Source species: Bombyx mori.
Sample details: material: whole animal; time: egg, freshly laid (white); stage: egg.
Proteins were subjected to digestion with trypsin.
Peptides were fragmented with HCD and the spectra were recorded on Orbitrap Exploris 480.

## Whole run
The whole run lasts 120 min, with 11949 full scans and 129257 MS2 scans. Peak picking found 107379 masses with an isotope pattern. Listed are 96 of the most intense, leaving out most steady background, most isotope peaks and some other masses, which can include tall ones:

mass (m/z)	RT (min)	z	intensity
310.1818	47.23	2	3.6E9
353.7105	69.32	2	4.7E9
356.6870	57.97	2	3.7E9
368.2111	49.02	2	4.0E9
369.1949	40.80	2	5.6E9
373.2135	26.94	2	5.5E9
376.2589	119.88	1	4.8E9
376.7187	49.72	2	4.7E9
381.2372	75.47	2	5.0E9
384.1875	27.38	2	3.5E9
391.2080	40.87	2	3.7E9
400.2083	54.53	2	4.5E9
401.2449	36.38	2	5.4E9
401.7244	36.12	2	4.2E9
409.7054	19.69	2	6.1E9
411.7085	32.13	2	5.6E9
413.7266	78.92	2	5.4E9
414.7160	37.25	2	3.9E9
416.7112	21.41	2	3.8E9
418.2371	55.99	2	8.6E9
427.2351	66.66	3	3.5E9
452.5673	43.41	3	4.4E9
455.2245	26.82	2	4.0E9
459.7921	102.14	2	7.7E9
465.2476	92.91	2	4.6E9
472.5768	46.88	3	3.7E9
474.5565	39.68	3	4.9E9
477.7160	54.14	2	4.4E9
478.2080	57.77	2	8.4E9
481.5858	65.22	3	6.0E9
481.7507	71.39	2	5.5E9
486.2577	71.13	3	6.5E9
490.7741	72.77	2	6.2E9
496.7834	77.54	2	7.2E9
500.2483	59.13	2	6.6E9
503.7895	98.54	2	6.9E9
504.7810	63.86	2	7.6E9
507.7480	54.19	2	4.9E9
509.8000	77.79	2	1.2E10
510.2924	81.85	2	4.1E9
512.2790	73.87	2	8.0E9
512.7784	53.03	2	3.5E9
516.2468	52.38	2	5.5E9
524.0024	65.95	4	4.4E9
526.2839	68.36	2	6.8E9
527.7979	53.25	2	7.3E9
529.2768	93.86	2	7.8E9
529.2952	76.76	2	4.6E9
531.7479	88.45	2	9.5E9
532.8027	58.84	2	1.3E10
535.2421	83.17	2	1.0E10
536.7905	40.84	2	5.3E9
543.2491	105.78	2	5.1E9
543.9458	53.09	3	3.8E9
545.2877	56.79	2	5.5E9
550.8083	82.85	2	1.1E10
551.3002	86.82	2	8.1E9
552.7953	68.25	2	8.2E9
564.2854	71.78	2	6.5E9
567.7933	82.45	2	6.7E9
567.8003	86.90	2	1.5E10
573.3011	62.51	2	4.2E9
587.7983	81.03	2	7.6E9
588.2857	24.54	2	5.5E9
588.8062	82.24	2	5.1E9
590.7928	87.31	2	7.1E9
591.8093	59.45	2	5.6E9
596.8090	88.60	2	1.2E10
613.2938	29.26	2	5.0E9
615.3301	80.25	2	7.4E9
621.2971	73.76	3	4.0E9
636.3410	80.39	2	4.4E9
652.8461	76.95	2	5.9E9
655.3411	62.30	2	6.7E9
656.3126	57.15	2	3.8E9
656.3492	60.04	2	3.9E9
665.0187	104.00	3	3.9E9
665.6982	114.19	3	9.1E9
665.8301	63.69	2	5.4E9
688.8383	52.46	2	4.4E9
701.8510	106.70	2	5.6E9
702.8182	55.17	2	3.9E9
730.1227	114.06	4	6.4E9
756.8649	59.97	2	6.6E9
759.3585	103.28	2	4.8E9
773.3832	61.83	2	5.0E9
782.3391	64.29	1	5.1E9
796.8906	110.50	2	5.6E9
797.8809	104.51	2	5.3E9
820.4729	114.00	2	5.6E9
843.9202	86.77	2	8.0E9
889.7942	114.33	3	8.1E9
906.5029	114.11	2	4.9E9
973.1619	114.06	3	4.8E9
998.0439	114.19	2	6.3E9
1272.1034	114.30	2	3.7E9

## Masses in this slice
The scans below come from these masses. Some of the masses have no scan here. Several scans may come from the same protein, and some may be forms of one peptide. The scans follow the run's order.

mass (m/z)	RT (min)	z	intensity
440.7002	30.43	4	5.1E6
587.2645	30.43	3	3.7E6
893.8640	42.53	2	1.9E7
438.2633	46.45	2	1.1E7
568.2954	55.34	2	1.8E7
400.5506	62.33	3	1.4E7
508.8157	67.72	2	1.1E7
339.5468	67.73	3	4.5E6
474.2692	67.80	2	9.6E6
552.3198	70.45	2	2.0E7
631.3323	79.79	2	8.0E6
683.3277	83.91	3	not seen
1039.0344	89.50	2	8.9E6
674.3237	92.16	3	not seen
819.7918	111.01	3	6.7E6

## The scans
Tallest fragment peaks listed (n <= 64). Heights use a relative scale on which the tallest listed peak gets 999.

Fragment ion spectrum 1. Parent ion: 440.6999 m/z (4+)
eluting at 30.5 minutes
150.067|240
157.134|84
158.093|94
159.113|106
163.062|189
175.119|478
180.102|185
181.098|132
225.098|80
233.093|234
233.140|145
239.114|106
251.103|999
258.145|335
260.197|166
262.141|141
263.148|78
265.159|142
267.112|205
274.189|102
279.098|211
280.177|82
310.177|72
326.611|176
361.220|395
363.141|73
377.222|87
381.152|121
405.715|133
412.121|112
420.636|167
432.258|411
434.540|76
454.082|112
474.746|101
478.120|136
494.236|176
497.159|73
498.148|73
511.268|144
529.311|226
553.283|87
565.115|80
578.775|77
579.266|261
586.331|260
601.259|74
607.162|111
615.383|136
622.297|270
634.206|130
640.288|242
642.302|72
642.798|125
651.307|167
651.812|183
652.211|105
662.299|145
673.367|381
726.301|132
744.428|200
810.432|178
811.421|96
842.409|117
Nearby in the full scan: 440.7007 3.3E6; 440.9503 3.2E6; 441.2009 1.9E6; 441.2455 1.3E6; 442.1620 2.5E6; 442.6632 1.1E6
Shortlist:
1. YDYQQDHHSGPASVR [99%]
Protein: Dolichyl-diphosphooligosaccharide--protein glycosyltransferase subunit 1 (A0A8R1WP08)
Peak annotations:
m/z 158.093: y1-17
m/z 175.119: y1
m/z 251.103: a2
m/z 258.145: internal ASV
m/z 265.159: y5^2
m/z 274.189: y2
m/z 279.098: b2
m/z 361.220: y3
m/z 363.141: b8^3
m/z 405.715: y8^2
m/z 432.258: y4
m/z 529.311: y5
m/z 586.331: y6
m/z 651.307: y12-17^2
m/z 651.812: y12-17^2+i
m/z 673.367: y7
m/z 810.432: y8
Apparently also in the isolation window: HENLQLK (2+), giving y2 260.197, b2 267.112, b3 381.152, b4 494.236, y5 615.383, b5 622.297, y6 744.428

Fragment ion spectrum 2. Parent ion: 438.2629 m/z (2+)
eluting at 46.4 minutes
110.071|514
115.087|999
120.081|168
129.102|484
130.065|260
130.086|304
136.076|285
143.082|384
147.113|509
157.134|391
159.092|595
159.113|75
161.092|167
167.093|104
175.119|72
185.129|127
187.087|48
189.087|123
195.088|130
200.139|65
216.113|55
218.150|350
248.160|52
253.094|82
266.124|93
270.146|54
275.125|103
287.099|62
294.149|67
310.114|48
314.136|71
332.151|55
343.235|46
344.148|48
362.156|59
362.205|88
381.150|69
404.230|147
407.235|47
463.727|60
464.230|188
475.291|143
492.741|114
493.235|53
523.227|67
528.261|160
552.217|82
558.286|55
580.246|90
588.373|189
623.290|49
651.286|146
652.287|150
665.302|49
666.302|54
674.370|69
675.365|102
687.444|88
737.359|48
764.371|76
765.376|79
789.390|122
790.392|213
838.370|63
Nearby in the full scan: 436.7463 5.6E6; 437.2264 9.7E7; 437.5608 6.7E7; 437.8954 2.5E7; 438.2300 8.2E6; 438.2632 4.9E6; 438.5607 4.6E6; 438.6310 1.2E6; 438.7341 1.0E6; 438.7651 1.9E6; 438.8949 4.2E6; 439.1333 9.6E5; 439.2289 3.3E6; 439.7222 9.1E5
Shortlist:
1. TSVILNTK [99%]
Protein: Dolichyl-diphosphooligosaccharide--protein glycosyltransferase subunit 1 (A0A8R1WP08)
Peak annotations:
m/z 129.102: y1-18
m/z 130.086: y1-17
m/z 147.113: y1
m/z 161.092: a2
m/z 189.087: b2
m/z 248.160: y2
m/z 270.146: b3-18
m/z 362.205: y3
m/z 475.291: y4
m/z 588.373: y5
m/z 687.444: y6

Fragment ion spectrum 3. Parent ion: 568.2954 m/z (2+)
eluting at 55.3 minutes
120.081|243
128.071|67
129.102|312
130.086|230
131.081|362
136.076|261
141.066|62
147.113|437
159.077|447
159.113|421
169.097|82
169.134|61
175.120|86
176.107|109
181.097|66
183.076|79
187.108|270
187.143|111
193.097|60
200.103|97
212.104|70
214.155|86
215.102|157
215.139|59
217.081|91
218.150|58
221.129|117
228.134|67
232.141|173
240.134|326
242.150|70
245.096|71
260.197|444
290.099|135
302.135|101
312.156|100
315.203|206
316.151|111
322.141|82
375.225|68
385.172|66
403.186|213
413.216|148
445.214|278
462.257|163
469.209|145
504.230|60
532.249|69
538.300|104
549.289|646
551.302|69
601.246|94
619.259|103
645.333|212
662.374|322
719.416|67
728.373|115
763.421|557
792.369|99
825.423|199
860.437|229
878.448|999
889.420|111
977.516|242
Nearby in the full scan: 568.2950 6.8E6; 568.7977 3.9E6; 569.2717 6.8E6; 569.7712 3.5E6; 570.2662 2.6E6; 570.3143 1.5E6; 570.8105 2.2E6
Shortlist:
1. ASVDTISSDIK [99%]
Protein: Dolichyl-diphosphooligosaccharide--protein glycosyltransferase subunit 1 (A0A8R1WP08)
Peak annotations:
m/z 129.102: y1-18
m/z 130.086: y1-17
m/z 131.081: a2
m/z 141.066: b2-18
m/z 147.113: y1
m/z 159.077: b2
m/z 159.113: internal SV-28
m/z 169.097: internal SV-18
m/z 187.108: internal SV
m/z 187.143: internal TI-28
m/z 215.102: internal VD
m/z 215.139: internal TI
m/z 217.081: internal DT
m/z 240.134: b3-18
m/z 260.197: y2
m/z 290.099: internal SSD
m/z 302.135: internal SVD
m/z 316.151: internal VDT
m/z 375.225: y3
m/z 403.186: internal SVDT
m/z 462.257: y4
m/z 549.289: y5
m/z 662.374: y6
m/z 763.421: y7
m/z 860.437: y8-18
m/z 878.448: y8
m/z 977.516: y9

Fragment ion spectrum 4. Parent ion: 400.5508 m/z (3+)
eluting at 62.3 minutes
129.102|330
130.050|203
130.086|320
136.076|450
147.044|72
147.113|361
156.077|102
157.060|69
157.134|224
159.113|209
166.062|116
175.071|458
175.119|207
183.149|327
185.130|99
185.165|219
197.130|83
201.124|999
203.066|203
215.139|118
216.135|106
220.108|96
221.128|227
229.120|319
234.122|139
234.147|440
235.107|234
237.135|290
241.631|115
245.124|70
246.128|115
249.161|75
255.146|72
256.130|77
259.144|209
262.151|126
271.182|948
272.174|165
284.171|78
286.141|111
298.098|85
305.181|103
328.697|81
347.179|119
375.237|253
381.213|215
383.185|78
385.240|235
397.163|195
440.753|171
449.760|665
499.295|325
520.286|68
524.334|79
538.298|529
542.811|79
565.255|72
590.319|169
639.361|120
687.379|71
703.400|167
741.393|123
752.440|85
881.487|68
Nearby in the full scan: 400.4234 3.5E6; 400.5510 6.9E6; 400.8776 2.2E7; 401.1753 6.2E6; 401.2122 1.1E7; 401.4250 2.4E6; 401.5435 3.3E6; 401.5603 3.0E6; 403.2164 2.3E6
Shortlist:
1. DSVELDLRPR [99%]
Protein: Dolichyl-diphosphooligosaccharide--protein glycosyltransferase subunit 1 (A0A8R1WP08)
Peak annotations:
m/z 175.071: a2
m/z 175.119: y1
m/z 203.066: b2
m/z 255.146: y2-17
m/z 271.182: y4^2
m/z 272.174: y2
m/z 328.697: y5^2
m/z 385.240: y6^2
m/z 440.753: y7-18^2
m/z 449.760: y7^2
m/z 499.295: y8^2
m/z 524.334: y4-17
m/z 542.811: y9^2
m/z 639.361: y5-17
m/z 752.440: y6-17
m/z 881.487: y7-17

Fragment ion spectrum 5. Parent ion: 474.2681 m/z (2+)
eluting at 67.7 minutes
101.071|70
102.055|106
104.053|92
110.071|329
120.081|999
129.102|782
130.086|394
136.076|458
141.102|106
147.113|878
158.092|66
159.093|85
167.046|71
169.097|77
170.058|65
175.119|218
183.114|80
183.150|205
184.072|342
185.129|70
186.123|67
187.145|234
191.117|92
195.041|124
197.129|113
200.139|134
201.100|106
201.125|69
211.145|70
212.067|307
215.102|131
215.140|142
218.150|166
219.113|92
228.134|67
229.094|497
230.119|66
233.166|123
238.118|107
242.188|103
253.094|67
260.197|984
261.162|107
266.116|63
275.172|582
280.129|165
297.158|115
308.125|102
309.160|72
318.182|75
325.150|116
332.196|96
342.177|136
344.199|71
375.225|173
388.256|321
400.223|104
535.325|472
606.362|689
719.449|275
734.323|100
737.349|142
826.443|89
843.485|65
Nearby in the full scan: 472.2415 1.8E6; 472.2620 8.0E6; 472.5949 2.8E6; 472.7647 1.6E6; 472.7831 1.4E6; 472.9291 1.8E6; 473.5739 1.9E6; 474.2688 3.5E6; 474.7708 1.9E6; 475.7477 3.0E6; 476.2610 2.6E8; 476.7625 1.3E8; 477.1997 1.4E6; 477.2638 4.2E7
Shortlist:
1. NNLAFIGAK [99%]
Protein: Dolichyl-diphosphooligosaccharide--protein glycosyltransferase subunit 1 (A0A8R1WP08)
Peak annotations:
m/z 120.081: imm F
m/z 129.102: y1-18
m/z 130.086: y1-17
m/z 147.113: y1
m/z 185.129: internal LA
m/z 191.117: internal AF-28
m/z 200.139: y2-18
m/z 201.100: a2
m/z 201.125: y2-17
m/z 212.067: b2-17
m/z 218.150: y2
m/z 219.113: internal AF
m/z 228.134: internal NL
m/z 229.094: b2
m/z 233.166: internal FI-28
m/z 261.162: internal FI
m/z 275.172: y3
m/z 318.182: internal FIG
m/z 325.150: b3-17
m/z 332.196: internal LAF
m/z 342.177: b3
m/z 388.256: y4
m/z 535.325: y5
m/z 606.362: y6
m/z 719.449: y7

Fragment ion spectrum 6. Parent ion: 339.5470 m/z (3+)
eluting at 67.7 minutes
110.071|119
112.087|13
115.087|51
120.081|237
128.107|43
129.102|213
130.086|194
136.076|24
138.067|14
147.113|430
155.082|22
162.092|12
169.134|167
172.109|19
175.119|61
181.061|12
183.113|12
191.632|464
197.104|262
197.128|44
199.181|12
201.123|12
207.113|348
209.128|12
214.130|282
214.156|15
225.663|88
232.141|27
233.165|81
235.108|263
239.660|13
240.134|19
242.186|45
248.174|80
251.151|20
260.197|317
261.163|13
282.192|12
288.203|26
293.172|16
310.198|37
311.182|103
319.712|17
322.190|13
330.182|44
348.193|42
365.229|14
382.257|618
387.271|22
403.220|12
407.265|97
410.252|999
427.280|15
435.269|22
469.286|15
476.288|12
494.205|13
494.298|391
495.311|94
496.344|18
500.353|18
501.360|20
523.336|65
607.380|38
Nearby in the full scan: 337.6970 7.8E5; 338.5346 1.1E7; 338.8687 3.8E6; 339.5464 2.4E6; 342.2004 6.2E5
Shortlist:
1. GRPVISFIK [99%]
Protein: Dolichyl-diphosphooligosaccharide--protein glycosyltransferase subunit 1 (A0A8R1WP08)
Peak annotations:
m/z 112.087: imm R-17
m/z 120.081: imm F
m/z 129.102: y1-18
m/z 130.086: y1-17
m/z 147.113: y1
m/z 169.134: internal PV-28
m/z 183.113: internal IS-18
m/z 197.104: b2-17
m/z 197.128: internal PV
m/z 201.123: internal IS
m/z 207.113: internal SF-28
m/z 214.130: b2
m/z 235.108: internal SF
m/z 242.186: y2-18
m/z 260.197: y2
m/z 293.172: b3-18
m/z 311.182: b3
m/z 330.182: internal ISF-18
m/z 348.193: internal ISF
m/z 382.257: a4
m/z 407.265: y3
m/z 410.252: b4
m/z 476.288: y4-18
m/z 494.298: y4
m/z 523.336: b5
m/z 607.380: y5

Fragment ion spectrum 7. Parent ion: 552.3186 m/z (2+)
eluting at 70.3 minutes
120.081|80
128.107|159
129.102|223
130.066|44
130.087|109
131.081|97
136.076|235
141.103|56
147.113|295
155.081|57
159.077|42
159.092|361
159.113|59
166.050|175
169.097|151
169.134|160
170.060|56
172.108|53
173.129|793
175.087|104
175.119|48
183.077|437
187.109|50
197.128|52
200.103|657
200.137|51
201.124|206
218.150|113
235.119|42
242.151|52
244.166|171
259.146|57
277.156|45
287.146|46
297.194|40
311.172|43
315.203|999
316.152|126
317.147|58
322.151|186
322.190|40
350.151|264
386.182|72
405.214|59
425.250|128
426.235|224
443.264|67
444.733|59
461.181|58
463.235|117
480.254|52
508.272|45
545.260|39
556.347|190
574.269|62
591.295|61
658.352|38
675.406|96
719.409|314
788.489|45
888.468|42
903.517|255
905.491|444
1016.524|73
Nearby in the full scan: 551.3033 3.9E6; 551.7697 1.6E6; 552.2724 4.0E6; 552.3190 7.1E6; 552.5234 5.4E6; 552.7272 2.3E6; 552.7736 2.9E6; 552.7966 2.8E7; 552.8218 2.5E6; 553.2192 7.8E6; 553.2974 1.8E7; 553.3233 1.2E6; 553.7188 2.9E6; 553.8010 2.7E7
Shortlist:
1. TVDISTQLVK [90%]
Protein: Dolichyl-diphosphooligosaccharide--protein glycosyltransferase subunit 1 (A0A8R1WP08)
Peak annotations:
m/z 129.102: y1-18
m/z 130.087: y1-17
m/z 147.113: y1
m/z 173.129: a2
m/z 201.124: b2
m/z 316.152: b3
m/z 317.147: internal STQ
m/z 675.406: y6
m/z 788.489: y7
m/z 903.517: y8
Apparently also in the isolation window: AQWYLQPAK (2+), giving b2 200.103, y2 218.150, y3 315.203, b3 386.182, y4 443.264, y5 556.347, y6 719.409, y7 905.491

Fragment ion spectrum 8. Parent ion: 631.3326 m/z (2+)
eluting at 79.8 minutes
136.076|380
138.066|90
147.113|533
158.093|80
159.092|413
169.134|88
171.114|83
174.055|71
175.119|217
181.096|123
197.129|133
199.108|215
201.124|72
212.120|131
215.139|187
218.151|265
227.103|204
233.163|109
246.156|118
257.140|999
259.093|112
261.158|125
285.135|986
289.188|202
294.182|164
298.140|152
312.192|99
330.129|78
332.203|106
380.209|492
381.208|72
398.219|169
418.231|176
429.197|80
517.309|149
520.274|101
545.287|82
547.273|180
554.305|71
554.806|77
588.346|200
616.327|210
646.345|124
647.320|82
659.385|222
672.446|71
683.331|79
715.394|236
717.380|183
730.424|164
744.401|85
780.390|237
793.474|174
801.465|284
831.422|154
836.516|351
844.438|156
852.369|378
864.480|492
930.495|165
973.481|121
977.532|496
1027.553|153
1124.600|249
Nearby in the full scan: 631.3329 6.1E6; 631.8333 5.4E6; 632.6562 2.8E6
Shortlist:
1. HFLFAVEEAAK [99%]
Protein: Dolichyl-diphosphooligosaccharide--protein glycosyltransferase subunit 1 (A0A8R1WP08)
Peak annotations:
m/z 147.113: y1
m/z 171.114: internal AV
m/z 201.124: y2-17
m/z 218.151: y2
m/z 257.140: a2
m/z 259.093: internal EE
m/z 261.158: internal FL
m/z 285.135: b2
m/z 289.188: y3
m/z 330.129: internal EEA
m/z 380.209: b3-18
m/z 398.219: b3
m/z 418.231: y4
m/z 429.197: internal AVEE
m/z 545.287: b4
m/z 547.273: y5
m/z 616.327: b5
m/z 646.345: y6
m/z 715.394: b6
m/z 717.380: y7
m/z 844.438: b7
m/z 973.481: b8
m/z 977.532: y9
m/z 1124.600: y10
Apparently also in the isolation window: RPALLAGGGAPEAAAAASLAR (3+), giving y1 175.119, y2 246.156, y5 517.309, y6 588.346, y7 659.385, y8 730.424, b9 793.474, y9 801.465, y11 1027.553

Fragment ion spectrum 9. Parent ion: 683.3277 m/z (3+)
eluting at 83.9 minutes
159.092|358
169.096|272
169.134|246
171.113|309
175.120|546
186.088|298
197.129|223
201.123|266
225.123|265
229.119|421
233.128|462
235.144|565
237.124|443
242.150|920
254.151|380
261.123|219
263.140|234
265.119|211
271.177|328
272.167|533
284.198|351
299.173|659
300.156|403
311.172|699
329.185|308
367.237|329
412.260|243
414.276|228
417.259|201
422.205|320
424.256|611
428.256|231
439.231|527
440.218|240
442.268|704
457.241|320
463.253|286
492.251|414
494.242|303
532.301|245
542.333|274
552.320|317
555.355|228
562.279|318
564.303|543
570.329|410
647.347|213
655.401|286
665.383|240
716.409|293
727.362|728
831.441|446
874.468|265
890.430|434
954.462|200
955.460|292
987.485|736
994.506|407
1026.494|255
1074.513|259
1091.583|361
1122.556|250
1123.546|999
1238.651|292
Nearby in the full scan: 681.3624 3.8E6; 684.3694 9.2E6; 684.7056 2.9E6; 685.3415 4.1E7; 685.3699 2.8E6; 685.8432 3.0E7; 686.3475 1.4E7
Shortlist:
1. YVGNLYTYSPYYTSTQK [90%]
Protein: Dolichyl-diphosphooligosaccharide--protein glycosyltransferase subunit 1 (A0A8R1WP08)
Peak annotations:
m/z 235.144: a2
m/z 263.140: b2
m/z 463.253: y4
m/z 494.242: y8^2
m/z 564.303: y5
m/z 727.362: y6
m/z 890.430: y7
m/z 987.485: y8
m/z 1074.513: y9

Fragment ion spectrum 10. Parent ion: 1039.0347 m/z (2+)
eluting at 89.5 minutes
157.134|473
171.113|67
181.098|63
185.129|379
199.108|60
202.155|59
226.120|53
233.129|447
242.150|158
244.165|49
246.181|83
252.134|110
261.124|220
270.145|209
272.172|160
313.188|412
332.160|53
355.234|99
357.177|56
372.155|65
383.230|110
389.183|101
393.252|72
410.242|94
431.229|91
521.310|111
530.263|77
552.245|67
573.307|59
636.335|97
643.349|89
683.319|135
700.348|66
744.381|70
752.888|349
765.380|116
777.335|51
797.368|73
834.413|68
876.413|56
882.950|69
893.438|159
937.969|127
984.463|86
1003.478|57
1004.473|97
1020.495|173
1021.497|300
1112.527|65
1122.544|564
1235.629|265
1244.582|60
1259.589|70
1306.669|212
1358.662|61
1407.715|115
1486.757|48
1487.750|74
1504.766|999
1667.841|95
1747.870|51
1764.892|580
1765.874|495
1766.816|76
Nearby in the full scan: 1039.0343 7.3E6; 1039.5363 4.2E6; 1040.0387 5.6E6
Shortlist:
1. ALQPYPTAITQQEDQFVK [99%]
Protein: Dolichyl-diphosphooligosaccharide--protein glycosyltransferase subunit 1 (A0A8R1WP08)
Peak annotations:
m/z 157.134: a2
m/z 171.113: internal PT-28
m/z 181.098: internal PT-18
m/z 185.129: b2
m/z 199.108: internal PT
m/z 226.120: internal QP
m/z 233.129: internal PY-28
m/z 242.150: internal LQ
m/z 246.181: y2
m/z 252.134: internal PTA-18
m/z 261.124: internal PY
m/z 270.145: internal PTA
m/z 313.188: b3
m/z 383.230: internal PTAI
m/z 389.183: internal QPY
m/z 393.252: y3
m/z 410.242: b4
m/z 521.310: y4
m/z 530.263: internal PYPTA
m/z 573.307: b5
m/z 636.335: y5
m/z 643.349: internal PYPTAI
m/z 744.381: y13-17^2
m/z 752.888: y13^2
m/z 765.380: y6
m/z 834.413: y14^2
m/z 876.413: y7-17
m/z 882.950: y15^2
m/z 893.438: y7
m/z 937.969: y16-18^2
m/z 1003.478: y8-18
m/z 1004.473: y8-17
m/z 1021.497: y8
m/z 1122.544: y9
m/z 1235.629: y10
m/z 1306.669: y11
m/z 1407.715: y12
m/z 1486.757: y13-18
m/z 1487.750: y13-17
m/z 1504.766: y13
m/z 1667.841: y14
m/z 1747.870: y15-17
m/z 1764.892: y15

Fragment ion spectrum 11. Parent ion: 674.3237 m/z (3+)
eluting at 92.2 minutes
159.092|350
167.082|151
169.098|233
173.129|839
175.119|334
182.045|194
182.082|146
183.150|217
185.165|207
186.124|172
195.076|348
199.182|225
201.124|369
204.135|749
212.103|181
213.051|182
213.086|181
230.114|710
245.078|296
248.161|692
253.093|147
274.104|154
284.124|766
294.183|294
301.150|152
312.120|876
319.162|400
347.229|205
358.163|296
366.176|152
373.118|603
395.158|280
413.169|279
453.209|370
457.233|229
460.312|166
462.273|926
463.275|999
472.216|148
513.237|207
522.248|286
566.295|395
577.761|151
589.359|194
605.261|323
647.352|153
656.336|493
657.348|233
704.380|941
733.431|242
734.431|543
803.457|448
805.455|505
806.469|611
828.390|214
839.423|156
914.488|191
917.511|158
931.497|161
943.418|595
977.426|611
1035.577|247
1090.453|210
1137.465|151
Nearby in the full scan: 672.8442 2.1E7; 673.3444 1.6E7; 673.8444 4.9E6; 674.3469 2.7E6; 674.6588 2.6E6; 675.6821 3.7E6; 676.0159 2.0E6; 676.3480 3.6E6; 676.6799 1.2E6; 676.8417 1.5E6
Shortlist:
1. SIDHIFDDM[+15.9949]QVDELVTK [99%]
Protein: Dolichyl-diphosphooligosaccharide--protein glycosyltransferase subunit 1 (A0A8R1WP08)
Peak annotations:
m/z 173.129: a2
m/z 201.124: b2
m/z 248.161: y2
m/z 347.229: y3
m/z 358.163: internal DEL
m/z 366.176: internal IDH
m/z 453.209: b4
m/z 457.233: internal VDEL
m/z 460.312: y4
m/z 472.216: b8^2
m/z 566.295: b5
m/z 589.359: y5
m/z 704.380: y6
m/z 803.457: y7
m/z 828.390: b7
m/z 914.488: y8-17
m/z 931.497: y8
m/z 943.418: b8
m/z 1090.453: b9

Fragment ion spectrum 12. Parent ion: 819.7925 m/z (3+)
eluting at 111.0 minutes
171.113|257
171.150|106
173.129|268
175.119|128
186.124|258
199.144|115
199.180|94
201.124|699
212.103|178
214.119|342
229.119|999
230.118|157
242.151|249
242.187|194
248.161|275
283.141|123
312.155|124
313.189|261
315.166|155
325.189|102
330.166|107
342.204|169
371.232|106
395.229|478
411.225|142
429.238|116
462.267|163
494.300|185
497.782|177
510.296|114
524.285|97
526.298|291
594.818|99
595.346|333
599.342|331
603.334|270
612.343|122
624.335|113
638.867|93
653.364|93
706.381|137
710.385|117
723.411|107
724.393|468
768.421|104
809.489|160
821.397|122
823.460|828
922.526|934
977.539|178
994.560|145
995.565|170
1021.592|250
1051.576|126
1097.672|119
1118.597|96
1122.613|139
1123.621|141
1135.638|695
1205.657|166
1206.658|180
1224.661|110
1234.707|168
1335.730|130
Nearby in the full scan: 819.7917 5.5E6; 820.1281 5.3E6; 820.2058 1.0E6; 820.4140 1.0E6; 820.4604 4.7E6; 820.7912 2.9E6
Shortlist:
1. VELKEPLNAGATVNVVVETVFTK [99%]
Protein: Dolichyl-diphosphooligosaccharide--protein glycosyltransferase subunit 1 (A0A8R1WP08)
Peak annotations:
m/z 171.150: internal VV-28
m/z 186.124: internal VN-28
m/z 199.144: internal VV
m/z 201.124: a2
m/z 214.119: internal VN
m/z 229.119: b2
m/z 242.187: internal LK
m/z 248.161: y2
m/z 312.155: internal VET-18
m/z 313.189: internal VNV
m/z 315.166: internal TVN
m/z 325.189: internal PLN
m/z 330.166: internal VET
m/z 342.204: b3
m/z 371.232: internal ELK
m/z 395.229: y3
m/z 429.238: internal VVET
m/z 462.267: b8^2
m/z 494.300: y4
m/z 497.782: b9^2
m/z 524.285: internal PLNAGA
m/z 526.298: b10^2
m/z 595.346: y5
m/z 599.342: b5
m/z 603.334: b12-18^2
m/z 612.343: b12^2
m/z 653.364: b13-17^2
m/z 706.381: y6-18
m/z 710.385: b14-17^2
m/z 723.411: y14-18^2
m/z 724.393: y6
m/z 768.421: b15^2
m/z 809.489: b7
m/z 823.460: y7
m/z 922.526: y8
m/z 977.539: b9-17
m/z 994.560: b9
m/z 995.565: b9+i
m/z 1021.592: y9
m/z 1051.576: b10
m/z 1118.597: y10-17
m/z 1122.613: b11
m/z 1123.621: b11+i
m/z 1135.638: y10
m/z 1205.657: b12-18
m/z 1206.658: b12-17
m/z 1234.707: y11
m/z 1335.730: y12

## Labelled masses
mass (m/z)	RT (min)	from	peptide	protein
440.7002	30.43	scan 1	YDYQQDHHSGPASVR	Dolichyl-diphosphooligosaccharide--protein glycosyltransferase subunit 1 (A0A8R1WP08)
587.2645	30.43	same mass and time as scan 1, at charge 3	YDYQQDHHSGPASVR	Dolichyl-diphosphooligosaccharide--protein glycosyltransferase subunit 1 (A0A8R1WP08)
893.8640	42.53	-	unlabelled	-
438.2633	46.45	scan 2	TSVILNTK	Dolichyl-diphosphooligosaccharide--protein glycosyltransferase subunit 1 (A0A8R1WP08)
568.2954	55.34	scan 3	ASVDTISSDIK	Dolichyl-diphosphooligosaccharide--protein glycosyltransferase subunit 1 (A0A8R1WP08)
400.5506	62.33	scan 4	DSVELDLRPR	Dolichyl-diphosphooligosaccharide--protein glycosyltransferase subunit 1 (A0A8R1WP08)
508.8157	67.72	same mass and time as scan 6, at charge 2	GRPVISFIK	Dolichyl-diphosphooligosaccharide--protein glycosyltransferase subunit 1 (A0A8R1WP08)
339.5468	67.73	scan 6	GRPVISFIK	Dolichyl-diphosphooligosaccharide--protein glycosyltransferase subunit 1 (A0A8R1WP08)
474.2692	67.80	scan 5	NNLAFIGAK	Dolichyl-diphosphooligosaccharide--protein glycosyltransferase subunit 1 (A0A8R1WP08)
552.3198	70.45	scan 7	TVDISTQLVK	Dolichyl-diphosphooligosaccharide--protein glycosyltransferase subunit 1 (A0A8R1WP08)
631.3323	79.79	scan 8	HFLFAVEEAAK	Dolichyl-diphosphooligosaccharide--protein glycosyltransferase subunit 1 (A0A8R1WP08)
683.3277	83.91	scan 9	YVGNLYTYSPYYTSTQK	Dolichyl-diphosphooligosaccharide--protein glycosyltransferase subunit 1 (A0A8R1WP08)
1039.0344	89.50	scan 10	ALQPYPTAITQQEDQFVK	Dolichyl-diphosphooligosaccharide--protein glycosyltransferase subunit 1 (A0A8R1WP08)
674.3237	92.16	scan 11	SIDHIFDDM[+15.9949]QVDELVTK	Dolichyl-diphosphooligosaccharide--protein glycosyltransferase subunit 1 (A0A8R1WP08)
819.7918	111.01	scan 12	VELKEPLNAGATVNVVVETVFTK	Dolichyl-diphosphooligosaccharide--protein glycosyltransferase subunit 1 (A0A8R1WP08)

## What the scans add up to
- Scans 1, 2, 3, 4, 5, 6, 7, 8, 9, 10, 11 and 12: 12 peptides of Dolichyl-diphosphooligosaccharide--protein glycosyltransferase subunit 1 (A0A8R1WP08). These scans cover residues 26-36, 43-52, 69-88, 113-178, 262-276, 308-317, 353-369 and 403-411 of its 468 residues.